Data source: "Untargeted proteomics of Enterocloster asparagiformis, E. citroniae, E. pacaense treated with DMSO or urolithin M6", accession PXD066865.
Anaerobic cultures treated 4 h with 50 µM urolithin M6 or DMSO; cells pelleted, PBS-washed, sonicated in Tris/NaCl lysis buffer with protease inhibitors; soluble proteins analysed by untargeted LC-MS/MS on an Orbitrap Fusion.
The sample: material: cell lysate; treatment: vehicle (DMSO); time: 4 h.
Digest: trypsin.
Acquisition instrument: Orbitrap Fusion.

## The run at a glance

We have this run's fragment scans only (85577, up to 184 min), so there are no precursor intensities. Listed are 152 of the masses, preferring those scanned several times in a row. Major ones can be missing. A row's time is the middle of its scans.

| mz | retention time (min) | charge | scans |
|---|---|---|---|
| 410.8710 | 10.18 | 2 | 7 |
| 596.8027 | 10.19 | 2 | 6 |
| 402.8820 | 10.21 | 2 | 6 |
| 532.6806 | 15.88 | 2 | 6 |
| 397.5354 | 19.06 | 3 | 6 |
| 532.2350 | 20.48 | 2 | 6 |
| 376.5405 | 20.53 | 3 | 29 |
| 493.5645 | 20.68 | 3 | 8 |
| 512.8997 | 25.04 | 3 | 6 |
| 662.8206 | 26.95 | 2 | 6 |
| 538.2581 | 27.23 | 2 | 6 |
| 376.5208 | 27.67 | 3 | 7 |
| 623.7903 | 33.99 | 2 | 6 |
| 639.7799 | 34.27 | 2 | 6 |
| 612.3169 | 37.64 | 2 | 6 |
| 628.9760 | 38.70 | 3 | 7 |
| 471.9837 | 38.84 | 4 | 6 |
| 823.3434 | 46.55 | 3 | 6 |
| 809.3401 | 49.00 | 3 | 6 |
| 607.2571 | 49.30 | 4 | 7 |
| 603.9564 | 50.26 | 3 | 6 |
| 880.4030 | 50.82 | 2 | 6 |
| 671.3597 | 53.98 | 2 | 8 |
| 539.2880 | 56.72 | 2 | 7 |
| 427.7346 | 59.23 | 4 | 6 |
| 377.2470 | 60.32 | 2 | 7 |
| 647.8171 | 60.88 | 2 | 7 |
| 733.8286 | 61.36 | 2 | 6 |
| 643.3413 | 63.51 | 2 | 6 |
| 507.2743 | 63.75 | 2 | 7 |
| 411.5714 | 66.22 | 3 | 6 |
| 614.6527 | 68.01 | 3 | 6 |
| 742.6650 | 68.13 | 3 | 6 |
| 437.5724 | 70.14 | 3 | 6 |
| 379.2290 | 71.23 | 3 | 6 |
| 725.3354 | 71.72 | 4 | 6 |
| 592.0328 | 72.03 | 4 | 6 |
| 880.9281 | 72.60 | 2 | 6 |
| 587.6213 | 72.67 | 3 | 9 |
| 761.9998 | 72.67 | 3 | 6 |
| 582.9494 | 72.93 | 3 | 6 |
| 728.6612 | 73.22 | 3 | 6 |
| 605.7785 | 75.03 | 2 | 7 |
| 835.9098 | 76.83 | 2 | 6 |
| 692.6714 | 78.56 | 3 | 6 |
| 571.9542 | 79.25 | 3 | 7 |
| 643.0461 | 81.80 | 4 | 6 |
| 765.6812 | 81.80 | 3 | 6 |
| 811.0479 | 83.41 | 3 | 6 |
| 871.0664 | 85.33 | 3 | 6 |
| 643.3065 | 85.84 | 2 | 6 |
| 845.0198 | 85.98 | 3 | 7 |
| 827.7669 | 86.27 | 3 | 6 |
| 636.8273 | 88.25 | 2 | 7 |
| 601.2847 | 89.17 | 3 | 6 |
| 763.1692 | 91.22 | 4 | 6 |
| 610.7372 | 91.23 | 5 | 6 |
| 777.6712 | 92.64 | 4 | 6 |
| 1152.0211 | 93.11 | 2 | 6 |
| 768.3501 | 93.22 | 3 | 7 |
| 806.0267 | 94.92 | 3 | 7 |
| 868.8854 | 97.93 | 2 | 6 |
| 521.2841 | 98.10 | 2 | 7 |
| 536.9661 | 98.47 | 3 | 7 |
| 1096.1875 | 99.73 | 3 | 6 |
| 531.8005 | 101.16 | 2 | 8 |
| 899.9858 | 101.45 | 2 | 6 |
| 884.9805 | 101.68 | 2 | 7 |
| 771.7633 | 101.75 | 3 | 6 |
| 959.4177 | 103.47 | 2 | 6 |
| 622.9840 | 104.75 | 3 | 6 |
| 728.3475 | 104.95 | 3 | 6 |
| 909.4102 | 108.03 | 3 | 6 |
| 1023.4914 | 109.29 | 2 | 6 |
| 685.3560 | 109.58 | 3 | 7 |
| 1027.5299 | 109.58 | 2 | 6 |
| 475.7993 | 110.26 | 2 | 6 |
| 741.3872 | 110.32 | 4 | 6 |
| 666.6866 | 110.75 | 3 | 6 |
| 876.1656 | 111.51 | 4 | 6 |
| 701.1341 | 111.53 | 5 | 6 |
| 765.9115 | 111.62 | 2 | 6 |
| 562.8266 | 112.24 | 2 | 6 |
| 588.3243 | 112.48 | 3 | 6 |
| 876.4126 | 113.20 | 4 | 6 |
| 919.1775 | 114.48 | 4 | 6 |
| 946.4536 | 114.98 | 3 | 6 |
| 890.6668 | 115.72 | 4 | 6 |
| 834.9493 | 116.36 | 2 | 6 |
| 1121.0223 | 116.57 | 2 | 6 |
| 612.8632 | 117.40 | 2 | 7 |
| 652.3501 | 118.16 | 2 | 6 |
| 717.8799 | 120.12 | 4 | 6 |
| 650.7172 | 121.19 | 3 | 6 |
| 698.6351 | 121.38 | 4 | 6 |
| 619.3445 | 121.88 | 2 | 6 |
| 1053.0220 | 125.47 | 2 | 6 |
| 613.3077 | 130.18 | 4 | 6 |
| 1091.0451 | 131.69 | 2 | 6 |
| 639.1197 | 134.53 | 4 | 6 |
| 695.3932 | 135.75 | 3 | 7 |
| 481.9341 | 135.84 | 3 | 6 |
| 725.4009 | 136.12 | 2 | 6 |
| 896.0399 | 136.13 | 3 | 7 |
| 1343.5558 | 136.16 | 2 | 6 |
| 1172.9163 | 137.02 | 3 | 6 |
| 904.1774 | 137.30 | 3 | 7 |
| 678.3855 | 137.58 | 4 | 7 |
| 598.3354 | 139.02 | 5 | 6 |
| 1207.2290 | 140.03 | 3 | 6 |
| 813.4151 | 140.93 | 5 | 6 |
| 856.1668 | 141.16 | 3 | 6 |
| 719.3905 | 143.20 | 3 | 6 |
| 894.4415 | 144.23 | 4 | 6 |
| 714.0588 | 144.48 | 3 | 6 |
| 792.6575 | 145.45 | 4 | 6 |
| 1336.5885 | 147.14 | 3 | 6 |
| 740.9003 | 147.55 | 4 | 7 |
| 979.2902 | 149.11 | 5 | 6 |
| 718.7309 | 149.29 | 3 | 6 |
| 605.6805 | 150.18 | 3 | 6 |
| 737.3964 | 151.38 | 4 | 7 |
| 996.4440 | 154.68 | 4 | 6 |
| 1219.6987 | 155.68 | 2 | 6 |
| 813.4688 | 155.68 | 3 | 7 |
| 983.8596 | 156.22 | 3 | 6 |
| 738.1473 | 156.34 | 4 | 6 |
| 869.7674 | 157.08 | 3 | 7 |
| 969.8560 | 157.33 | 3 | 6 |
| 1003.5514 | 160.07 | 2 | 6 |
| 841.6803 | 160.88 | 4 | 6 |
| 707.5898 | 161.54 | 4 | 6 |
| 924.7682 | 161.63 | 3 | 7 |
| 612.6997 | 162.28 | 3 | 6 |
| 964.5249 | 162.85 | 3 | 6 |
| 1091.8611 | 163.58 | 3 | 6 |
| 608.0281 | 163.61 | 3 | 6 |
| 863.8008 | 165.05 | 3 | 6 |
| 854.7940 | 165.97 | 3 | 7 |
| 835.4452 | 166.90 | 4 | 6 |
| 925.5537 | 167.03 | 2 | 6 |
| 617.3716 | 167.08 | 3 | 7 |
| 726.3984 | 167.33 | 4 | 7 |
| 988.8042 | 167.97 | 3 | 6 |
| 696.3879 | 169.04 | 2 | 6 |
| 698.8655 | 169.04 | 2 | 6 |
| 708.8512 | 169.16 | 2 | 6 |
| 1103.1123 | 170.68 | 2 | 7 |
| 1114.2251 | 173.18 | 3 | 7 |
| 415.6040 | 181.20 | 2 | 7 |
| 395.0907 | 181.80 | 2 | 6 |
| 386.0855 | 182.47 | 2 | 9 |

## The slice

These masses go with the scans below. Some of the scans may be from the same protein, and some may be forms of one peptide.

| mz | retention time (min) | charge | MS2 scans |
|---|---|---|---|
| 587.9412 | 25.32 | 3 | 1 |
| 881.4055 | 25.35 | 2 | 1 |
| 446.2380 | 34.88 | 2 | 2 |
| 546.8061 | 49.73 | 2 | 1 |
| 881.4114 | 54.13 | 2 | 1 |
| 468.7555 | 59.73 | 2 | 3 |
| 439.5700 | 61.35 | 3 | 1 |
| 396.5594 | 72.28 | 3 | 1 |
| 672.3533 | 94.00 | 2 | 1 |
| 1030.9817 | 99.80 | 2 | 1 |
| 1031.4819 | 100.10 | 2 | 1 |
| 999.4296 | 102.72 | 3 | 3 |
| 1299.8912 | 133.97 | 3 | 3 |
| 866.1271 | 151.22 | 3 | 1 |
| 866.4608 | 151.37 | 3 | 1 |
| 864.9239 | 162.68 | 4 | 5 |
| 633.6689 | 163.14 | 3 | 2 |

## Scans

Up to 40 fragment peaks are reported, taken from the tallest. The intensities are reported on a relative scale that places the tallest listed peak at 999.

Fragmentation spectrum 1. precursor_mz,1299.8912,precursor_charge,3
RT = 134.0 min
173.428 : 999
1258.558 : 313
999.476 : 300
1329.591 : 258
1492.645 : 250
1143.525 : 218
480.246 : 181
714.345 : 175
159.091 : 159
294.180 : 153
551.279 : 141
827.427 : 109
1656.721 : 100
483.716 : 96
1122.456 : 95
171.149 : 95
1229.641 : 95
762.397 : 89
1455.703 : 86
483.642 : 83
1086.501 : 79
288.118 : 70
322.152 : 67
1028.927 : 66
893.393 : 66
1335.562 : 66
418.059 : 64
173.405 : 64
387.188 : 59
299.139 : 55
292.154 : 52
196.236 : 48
Assigned peaks: nothing assigned
Proposed peptide: unknown
Some peaks fit a peptide that may have been co-isolated: VVSAEYLNDEKFDDDEDAWYYADGSGDLYAGEFK (3+, m/z 1299.56): 294.180 is y2; 480.246 is y4; 551.279 is y5; 714.345 is y6; 827.427 is y7; 999.476 is y9; 1143.525 is y11; 1258.558 is y12; 1329.591 is y13

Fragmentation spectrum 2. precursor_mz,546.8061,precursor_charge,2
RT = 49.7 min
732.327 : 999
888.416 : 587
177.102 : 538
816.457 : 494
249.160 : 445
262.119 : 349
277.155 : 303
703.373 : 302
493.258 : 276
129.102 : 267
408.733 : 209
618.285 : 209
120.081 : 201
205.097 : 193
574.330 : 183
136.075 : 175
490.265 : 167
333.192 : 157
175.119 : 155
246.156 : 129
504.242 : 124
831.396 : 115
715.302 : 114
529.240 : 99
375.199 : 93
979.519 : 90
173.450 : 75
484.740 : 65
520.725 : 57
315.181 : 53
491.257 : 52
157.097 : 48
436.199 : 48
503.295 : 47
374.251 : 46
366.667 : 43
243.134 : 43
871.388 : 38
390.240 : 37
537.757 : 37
Assigned peaks: 175.119 is y1; 374.251 is y3; 503.295 is y4; 574.330 is y5; 703.373 is y6; 816.457 is y7; 408.733 is y7^2+; 979.519 is y8; 490.265 is y8^2+; 277.155 is b2; 390.240 is b3; 249.160 is a2; 136.075 is imm. Y
Proposed peptide: IYLEAEAKR, 99%
Protein: HPr family phosphocarrier protein (GPL26_18770, A0A3E2V1Q3, Enterocloster citroniae)
Probable second peptide in the scan: GFGVNNEEAR (2+, m/z 546.76): 205.097 is b2; 246.156 is y2; 262.119 is b3; 375.199 is y3; 504.242 is y4; 618.285 is y5; 732.327 is y6; 831.396 is y7; 888.416 is y8

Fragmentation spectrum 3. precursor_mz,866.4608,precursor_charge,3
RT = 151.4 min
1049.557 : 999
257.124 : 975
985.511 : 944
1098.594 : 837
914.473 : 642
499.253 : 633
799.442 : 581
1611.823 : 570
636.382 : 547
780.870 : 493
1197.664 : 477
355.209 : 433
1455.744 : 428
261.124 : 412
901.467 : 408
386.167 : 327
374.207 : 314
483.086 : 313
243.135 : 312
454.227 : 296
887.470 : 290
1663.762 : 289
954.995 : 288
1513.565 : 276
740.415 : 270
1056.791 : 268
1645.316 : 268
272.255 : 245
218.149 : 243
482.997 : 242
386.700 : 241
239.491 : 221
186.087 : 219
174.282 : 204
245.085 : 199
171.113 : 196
Assigned peaks: 218.149 is y2; 355.209 is y3; 636.382 is y6; 799.442 is y7; 914.473 is y8; 985.511 is y9; 1098.594 is y10; 1197.664 is y11; 1455.744 is y13; 1611.823 is y15; 1049.557 is y19^2+; 257.124 is b3; 499.253 is b5; 171.113 is int(LG); 186.087 is int(GQ); 243.135 is int(IE); 261.124 is int(PY); 374.207 is int(PYI)
Proposed peptide: AGQIEPYILGVEEVLADYPAIHAK selected as M+1, 98%
Protein: tRNA pseudouridine(55) synthase (truB, C0D3Q9, [Clostridium] asparagiforme)

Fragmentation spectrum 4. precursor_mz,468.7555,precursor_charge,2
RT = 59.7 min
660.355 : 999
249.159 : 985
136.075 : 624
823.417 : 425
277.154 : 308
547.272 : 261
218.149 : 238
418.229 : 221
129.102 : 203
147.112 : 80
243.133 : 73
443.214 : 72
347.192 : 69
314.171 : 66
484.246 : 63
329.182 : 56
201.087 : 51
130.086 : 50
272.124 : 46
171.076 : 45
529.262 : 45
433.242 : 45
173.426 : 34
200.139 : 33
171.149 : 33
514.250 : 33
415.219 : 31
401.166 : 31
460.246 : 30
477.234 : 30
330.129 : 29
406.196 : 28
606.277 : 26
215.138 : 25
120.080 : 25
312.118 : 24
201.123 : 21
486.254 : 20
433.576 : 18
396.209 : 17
Relative to scan 2, the neutral mass is about 156.10 Da lighter. Recurring here: scan 2's b2. Shifted by that mass: that scan's y3 to 218.149 (y2 here), y4 to 347.192 (y3 here), y5 to 418.229 (y4 here), y6 to 547.272 (y5 here), y7 to 660.355 (y6 here).
Assigned peaks: 147.112 is y1; 218.149 is y2; 347.192 is y3; 418.229 is y4; 547.272 is y5; 660.355 is y6; 823.417 is y7; 277.154 is b2; 129.102 is y1-H2O; 130.086 is y1-NH3; 200.139 is y2-H2O; 201.123 is y2-NH3; 329.182 is y3-H2O; 529.262 is y5-H2O; 249.159 is a2; 460.246 is prec-NH3^2+; 201.087 is int(EA); 215.138 is int(LE-CO); 243.133 is int(LE); 272.124 is int(AEA); 312.118 is int(EAE-H2O); 314.171 is int(LEA); 330.129 is int(EAE); 401.166 is int(EAEA); 406.196 is int(YLE); 443.214 is int(LEAE); 477.234 is int(YLEA); 136.075 is imm. Y
Proposed peptide: IYLEAEAK, 99%
Protein: HPr family phosphocarrier protein (GPL26_18770, A0A3E2V1Q3, Enterocloster citroniae)

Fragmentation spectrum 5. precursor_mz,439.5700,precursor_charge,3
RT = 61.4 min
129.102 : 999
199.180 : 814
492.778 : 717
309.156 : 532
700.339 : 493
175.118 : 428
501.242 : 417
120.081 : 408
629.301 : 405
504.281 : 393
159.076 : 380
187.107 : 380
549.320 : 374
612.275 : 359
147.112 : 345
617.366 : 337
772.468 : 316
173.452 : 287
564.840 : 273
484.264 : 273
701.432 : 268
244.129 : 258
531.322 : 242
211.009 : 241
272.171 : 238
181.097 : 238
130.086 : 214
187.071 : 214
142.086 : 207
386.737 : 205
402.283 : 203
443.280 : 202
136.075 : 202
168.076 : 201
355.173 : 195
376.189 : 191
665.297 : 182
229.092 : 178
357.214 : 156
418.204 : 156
Assigned peaks: nothing assigned
Proposed peptide: no confident match

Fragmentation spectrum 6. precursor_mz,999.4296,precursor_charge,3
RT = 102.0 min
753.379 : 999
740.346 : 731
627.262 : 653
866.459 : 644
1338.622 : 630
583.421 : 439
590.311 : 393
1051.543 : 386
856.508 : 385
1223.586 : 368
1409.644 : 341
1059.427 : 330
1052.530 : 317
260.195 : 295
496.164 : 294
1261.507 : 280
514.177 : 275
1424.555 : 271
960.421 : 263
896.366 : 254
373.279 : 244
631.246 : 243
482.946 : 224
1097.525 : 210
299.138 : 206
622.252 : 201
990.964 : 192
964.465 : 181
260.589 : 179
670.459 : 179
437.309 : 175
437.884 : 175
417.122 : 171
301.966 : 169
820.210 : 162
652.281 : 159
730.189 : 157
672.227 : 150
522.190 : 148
Assigned peaks: nothing assigned
Proposed peptide: none found

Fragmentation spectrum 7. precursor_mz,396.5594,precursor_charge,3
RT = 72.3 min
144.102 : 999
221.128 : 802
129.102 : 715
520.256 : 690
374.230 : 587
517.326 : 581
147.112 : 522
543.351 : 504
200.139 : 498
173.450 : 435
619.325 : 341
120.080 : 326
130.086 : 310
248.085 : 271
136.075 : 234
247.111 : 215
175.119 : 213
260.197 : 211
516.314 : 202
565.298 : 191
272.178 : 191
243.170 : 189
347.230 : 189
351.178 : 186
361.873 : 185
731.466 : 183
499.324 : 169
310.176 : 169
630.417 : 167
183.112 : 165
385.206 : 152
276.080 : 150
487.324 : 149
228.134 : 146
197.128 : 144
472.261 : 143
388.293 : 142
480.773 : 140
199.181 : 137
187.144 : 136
Assigned peaks: 147.112 is y1; 260.197 is y2; 388.293 is y3; 630.417 is y5; 731.466 is y6; 480.773 is y8^2+; 228.134 is b2; 129.102 is y1-H2O; 130.086 is y1-NH3; 243.170 is y2-NH3; 499.324 is y4-H2O; 472.261 is y8-NH3^2+; 200.139 is a2
Proposed peptide: NLNDTIEKLK, 99%
Protein: DUF541 domain-containing protein (CLOSTASPAR_04201, C0D4K7, [Clostridium] asparagiforme)

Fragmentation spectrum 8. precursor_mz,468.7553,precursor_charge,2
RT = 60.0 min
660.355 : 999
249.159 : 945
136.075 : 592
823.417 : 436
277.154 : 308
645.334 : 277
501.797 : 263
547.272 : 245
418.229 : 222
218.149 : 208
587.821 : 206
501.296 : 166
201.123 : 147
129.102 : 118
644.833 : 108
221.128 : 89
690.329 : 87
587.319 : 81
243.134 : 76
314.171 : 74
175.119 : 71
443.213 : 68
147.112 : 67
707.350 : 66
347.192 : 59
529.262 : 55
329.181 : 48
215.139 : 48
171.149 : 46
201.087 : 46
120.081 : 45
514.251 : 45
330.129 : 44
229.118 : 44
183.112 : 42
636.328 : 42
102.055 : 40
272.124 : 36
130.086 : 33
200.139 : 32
The same precursor as scan 4 and at about the same time. Recurring here: that scan's b2, y1, y2, y3, y4, y5, y6 and y7.
Assigned peaks: 147.112 is y1; 218.149 is y2; 347.192 is y3; 418.229 is y4; 547.272 is y5; 660.355 is y6; 823.417 is y7; 277.154 is b2; 129.102 is y1-H2O; 130.086 is y1-NH3; 200.139 is y2-H2O; 201.123 is y2-NH3; 329.181 is y3-H2O; 529.262 is y5-H2O; 249.159 is a2; 201.087 is int(EA); 215.139 is int(LE-CO); 243.134 is int(LE); 272.124 is int(AEA); 314.171 is int(LEA); 330.129 is int(EAE); 443.213 is int(LEAE); 102.055 is imm. E; 136.075 is imm. Y
Proposed peptide: IYLEAEAK, 99%
Protein: HPr family phosphocarrier protein (GPL26_18770, A0A3E2V1Q3, Enterocloster citroniae)

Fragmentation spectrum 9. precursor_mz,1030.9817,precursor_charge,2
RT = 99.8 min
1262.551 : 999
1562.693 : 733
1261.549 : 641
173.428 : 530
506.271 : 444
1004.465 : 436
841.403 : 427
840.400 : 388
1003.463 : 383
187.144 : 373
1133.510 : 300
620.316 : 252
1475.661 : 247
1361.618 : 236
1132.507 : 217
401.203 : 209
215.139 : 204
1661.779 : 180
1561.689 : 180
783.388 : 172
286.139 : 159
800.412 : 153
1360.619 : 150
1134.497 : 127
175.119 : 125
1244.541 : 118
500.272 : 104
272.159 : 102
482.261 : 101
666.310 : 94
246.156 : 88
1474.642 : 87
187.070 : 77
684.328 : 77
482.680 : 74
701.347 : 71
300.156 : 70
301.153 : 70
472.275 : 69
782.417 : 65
Assigned peaks: 175.119 is y1; 246.156 is y2; 506.271 is y4; 620.316 is y5; 840.400 is y7; 1003.463 is y8; 1132.507 is y9; 1261.549 is y10; 1360.619 is y11; 1561.689 is y13; 215.139 is b2; 272.159 is b3; 401.203 is b4; 500.272 is b5; 701.347 is b7; 800.412 is b8; 482.261 is b5-H2O; 187.144 is a2; 472.275 is a5; 187.070 is int(GE); 286.139 is int(GEV); 300.156 is int(LGE); 301.153 is int(VSN); 1004.465 is y8 isotope; 1133.510 is y9 isotope; 1361.618 is y11 isotope
Proposed peptide: TLGEVSNVEEYGYNPYAR, 99%
Protein: DUF541 domain-containing protein (CLOSTASPAR_04201, C0D4K7, [Clostridium] asparagiforme)

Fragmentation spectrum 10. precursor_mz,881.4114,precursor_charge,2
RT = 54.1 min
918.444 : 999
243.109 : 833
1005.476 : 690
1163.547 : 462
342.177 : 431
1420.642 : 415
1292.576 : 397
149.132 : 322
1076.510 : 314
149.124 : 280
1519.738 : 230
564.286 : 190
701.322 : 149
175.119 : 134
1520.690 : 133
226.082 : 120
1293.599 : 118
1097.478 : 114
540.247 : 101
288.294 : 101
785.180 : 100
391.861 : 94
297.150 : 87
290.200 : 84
Assigned peaks: 175.119 is y1; 564.286 is y5; 918.444 is y8; 1005.476 is y9; 1076.510 is y10; 1163.547 is y11; 1292.576 is y12; 1420.642 is y13; 243.109 is b2; 342.177 is b3; 226.082 is b2-NH3
Proposed peptide: NQVQESASPQEGQGFR, 99%
Protein: tRNA pseudouridine(55) synthase (truB, C0D3Q9, [Clostridium] asparagiforme)

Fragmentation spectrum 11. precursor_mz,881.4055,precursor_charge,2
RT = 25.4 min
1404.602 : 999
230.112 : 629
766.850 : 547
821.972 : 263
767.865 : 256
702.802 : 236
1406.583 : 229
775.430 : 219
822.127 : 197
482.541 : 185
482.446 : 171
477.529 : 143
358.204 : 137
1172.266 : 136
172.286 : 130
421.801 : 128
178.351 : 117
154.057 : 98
Assigned peaks: 1404.602 is y12; 702.802 is y12^2+; 766.850 is y13^2+; 230.112 is b2; 358.204 is b3
Proposed peptide: TQKPTAQEC[+58.0055]QQENAK, 60%
Protein: DUF541 domain-containing protein (CLOSTASPAR_04201, C0D4K7, [Clostridium] asparagiforme), if the peptide is right

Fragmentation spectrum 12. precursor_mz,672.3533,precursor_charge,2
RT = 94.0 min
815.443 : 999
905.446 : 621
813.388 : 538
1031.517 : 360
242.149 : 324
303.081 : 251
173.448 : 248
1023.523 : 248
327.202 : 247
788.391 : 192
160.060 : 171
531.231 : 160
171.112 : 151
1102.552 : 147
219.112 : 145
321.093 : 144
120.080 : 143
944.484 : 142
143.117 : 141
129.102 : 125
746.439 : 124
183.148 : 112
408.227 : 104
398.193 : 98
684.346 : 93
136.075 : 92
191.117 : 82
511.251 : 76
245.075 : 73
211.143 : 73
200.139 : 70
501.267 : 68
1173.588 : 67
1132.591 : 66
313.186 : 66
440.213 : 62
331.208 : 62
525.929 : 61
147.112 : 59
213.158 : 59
Assigned peaks: 331.208 is y3; 815.443 is y7; 408.227 is y7^2+; 944.484 is y8; 1031.517 is y9; 1102.552 is y10; 1173.588 is y11; 171.112 is b2; 242.149 is b3; 313.186 is b4; 511.251 is b6-H2O; 143.117 is a2
Proposed peptide: GLAASEPC[+58.0055]IIVGR, 90%
Protein: Cytidylate kinase-like family protein (WMQ36_20415, A0ABV1DAD1, Enterocloster hominis)

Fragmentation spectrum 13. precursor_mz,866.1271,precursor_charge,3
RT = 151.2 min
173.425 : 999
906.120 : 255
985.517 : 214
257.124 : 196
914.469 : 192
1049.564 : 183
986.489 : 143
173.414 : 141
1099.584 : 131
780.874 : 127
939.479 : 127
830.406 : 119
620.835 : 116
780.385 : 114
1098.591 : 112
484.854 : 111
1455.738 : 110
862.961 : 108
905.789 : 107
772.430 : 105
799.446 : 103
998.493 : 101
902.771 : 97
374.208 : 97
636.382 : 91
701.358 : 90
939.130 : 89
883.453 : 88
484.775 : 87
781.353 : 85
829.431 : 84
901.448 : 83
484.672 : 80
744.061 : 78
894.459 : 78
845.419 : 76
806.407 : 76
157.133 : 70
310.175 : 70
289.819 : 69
Assigned peaks: 636.382 is y6; 799.446 is y7; 914.469 is y8; 1098.591 is y10; 1455.738 is y13; 806.407 is y15^2+; 862.961 is y16^2+; 1049.564 is y19^2+; 257.124 is b3; 985.517 is b9; 374.208 is int(PYI)
Proposed peptide: AGQIEPYILGVEEVLADYPAIHAK, 90%
Protein: tRNA pseudouridine(55) synthase (truB, C0D3Q9, [Clostridium] asparagiforme)

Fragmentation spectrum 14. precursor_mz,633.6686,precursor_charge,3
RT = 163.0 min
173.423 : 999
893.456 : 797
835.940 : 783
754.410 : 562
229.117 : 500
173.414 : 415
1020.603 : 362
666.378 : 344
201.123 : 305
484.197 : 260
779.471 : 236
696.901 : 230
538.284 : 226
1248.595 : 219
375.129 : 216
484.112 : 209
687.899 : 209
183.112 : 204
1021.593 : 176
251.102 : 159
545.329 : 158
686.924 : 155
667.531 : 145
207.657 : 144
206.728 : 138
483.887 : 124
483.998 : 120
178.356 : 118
Assigned peaks: 538.284 is y4; 666.378 is y5; 1020.603 is y8; 696.901 is y11^2+; 754.410 is y12^2+; 835.940 is y13^2+; 893.456 is y14^2+; 229.117 is b2; 201.123 is a2; 375.129 is int(DQM)
Proposed peptide: IDYDQMIQLIKDYLK, 99%
Protein: Cytidylate kinase-like family protein (WMQ36_20415, A0ABV1DAD1, Enterocloster hominis)

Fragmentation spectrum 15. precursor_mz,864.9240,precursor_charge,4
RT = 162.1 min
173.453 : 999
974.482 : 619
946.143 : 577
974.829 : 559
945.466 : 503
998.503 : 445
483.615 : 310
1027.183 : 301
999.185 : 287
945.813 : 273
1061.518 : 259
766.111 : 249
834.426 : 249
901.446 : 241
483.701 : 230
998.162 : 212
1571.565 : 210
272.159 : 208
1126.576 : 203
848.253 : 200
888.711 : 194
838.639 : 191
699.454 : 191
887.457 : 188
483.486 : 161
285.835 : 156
Assigned peaks: nothing assigned
Proposed peptide: not identified

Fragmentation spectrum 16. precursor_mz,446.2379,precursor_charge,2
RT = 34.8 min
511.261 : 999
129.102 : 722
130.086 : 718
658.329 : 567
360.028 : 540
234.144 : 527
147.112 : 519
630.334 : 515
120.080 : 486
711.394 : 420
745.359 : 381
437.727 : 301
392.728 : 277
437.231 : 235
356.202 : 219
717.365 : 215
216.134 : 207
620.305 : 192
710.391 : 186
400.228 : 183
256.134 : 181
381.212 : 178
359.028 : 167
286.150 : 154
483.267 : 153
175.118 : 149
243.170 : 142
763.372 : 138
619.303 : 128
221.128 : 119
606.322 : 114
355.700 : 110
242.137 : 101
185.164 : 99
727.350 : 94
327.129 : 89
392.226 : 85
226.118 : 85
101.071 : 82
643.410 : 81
Assigned peaks: nothing assigned
Proposed peptide: unidentified

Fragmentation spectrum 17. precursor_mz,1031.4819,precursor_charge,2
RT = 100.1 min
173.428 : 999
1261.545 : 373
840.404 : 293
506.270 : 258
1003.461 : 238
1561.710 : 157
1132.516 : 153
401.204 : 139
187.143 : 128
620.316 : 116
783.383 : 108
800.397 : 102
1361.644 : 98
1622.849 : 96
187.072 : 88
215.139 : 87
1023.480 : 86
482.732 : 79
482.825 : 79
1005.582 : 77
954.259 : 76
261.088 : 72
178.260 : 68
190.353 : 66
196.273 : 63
Assigned peaks: 506.270 is y4; 620.316 is y5; 783.383 is y6; 840.404 is y7; 1003.461 is y8; 1132.516 is y9; 1261.545 is y10; 1561.710 is y13; 215.139 is b2; 401.204 is b4; 187.143 is a2; 187.072 is int(GE)
Proposed peptide: TLGEVSNVEEYGYNPYAR selected as M+1, 99%
Protein: DUF541 domain-containing protein (CLOSTASPAR_04201, C0D4K7, [Clostridium] asparagiforme)

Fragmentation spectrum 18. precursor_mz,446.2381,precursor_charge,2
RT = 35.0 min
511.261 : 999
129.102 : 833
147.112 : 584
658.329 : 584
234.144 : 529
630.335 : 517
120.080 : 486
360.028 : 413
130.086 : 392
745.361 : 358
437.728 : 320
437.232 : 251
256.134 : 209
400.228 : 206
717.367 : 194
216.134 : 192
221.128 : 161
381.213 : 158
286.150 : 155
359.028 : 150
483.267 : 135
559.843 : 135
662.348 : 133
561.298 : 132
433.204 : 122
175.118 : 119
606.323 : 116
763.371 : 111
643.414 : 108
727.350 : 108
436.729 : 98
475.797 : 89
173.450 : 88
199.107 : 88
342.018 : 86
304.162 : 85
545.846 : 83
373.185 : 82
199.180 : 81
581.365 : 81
Assigned peaks: nothing assigned
Proposed peptide: no peptide assigned

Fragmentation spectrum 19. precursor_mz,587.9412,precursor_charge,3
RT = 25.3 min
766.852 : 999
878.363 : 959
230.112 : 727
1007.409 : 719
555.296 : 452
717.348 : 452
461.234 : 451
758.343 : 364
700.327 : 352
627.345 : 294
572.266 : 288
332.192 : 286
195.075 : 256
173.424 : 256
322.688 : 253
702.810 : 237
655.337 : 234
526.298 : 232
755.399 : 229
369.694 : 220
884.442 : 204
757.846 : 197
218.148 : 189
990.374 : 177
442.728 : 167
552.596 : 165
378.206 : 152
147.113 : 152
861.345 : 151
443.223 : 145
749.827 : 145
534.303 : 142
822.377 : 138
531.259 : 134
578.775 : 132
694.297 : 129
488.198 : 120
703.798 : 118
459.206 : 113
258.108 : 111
Assigned peaks: 147.113 is y1; 218.148 is y2; 332.192 is y3; 461.234 is y4; 717.348 is y6; 878.363 is y7; 1007.409 is y8; 702.810 is y12^2+; 766.852 is y13^2+; 230.112 is b2; 627.345 is b6; 755.399 is b7; 378.206 is b7^2+; 884.442 is b8; 442.728 is b8^2+; 443.223 is y4-H2O; 572.266 is y5-NH3; 700.327 is y6-NH3; 861.345 is y7-NH3; 990.374 is y8-NH3; 694.297 is y12-NH3^2+; 757.846 is y13-H2O^2+; 758.343 is y13-NH3^2+; 822.377 is y14-NH3^2+; 369.694 is b7-NH3^2+; 258.108 is int(QE)
Proposed peptide: TQKPTAQEC[+58.0055]QQENAK, 90%
Protein: DUF541 domain-containing protein (CLOSTASPAR_04201, C0D4K7, [Clostridium] asparagiforme)

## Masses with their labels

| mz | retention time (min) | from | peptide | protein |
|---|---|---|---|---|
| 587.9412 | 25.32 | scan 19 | TQKPTAQEC[+58.0055]QQENAK | DUF541 domain-containing protein (C0D4K7) |
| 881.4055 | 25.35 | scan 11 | TQKPTAQEC[+58.0055]QQENAK (uncertain) | DUF541 domain-containing protein (C0D4K7), if the peptide is right |
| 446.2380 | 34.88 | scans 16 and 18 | unknown | - |
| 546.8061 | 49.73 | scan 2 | IYLEAEAKR | HPr family phosphocarrier protein (A0A3E2V1Q3) |
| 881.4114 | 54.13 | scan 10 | NQVQESASPQEGQGFR | truB |
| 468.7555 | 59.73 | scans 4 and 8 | IYLEAEAK | HPr family phosphocarrier protein (A0A3E2V1Q3) |
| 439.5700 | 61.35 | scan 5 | unknown | - |
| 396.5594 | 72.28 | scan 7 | NLNDTIEKLK | DUF541 domain-containing protein (C0D4K7) |
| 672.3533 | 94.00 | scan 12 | GLAASEPC[+58.0055]IIVGR | Cytidylate kinase-like family protein (A0ABV1DAD1) |
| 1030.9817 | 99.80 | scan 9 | TLGEVSNVEEYGYNPYAR | DUF541 domain-containing protein (C0D4K7) |
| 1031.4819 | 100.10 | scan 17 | TLGEVSNVEEYGYNPYAR selected as M+1 | DUF541 domain-containing protein (C0D4K7) |
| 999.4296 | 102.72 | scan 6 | unknown | - |
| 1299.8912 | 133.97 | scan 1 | unknown | - |
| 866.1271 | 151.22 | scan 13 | AGQIEPYILGVEEVLADYPAIHAK | truB |
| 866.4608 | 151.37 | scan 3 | AGQIEPYILGVEEVLADYPAIHAK selected as M+1 | truB |
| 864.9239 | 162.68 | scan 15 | unknown | - |
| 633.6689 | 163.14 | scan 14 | IDYDQMIQLIKDYLK | Cytidylate kinase-like family protein (A0ABV1DAD1) |

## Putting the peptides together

- Scans 2, 4 and 8: 2 peptides of HPr family phosphocarrier protein (GPL26_18770, A0A3E2V1Q3, Enterocloster citroniae). These scans cover residues 33-41 of its 85 residues.
- Scans 3, 10 and 13: 2 peptides of tRNA pseudouridine(55) synthase (truB, C0D3Q9, [Clostridium] asparagiforme). These scans cover residues 202-225 and 241-256 of its 285 residues.
- Scans 7, 9, 17 and 19: 3 peptides of DUF541 domain-containing protein (CLOSTASPAR_04201, C0D4K7, [Clostridium] asparagiforme). These scans cover residues 76-100 and 202-219 of its 264 residues. Scan 11 may belong here too.
- Scans 12 and 14: 2 peptides of Cytidylate kinase-like family protein (WMQ36_20415, A0ABV1DAD1, Enterocloster hominis). These scans cover residues 102-114 and 192-206 of its 211 residues.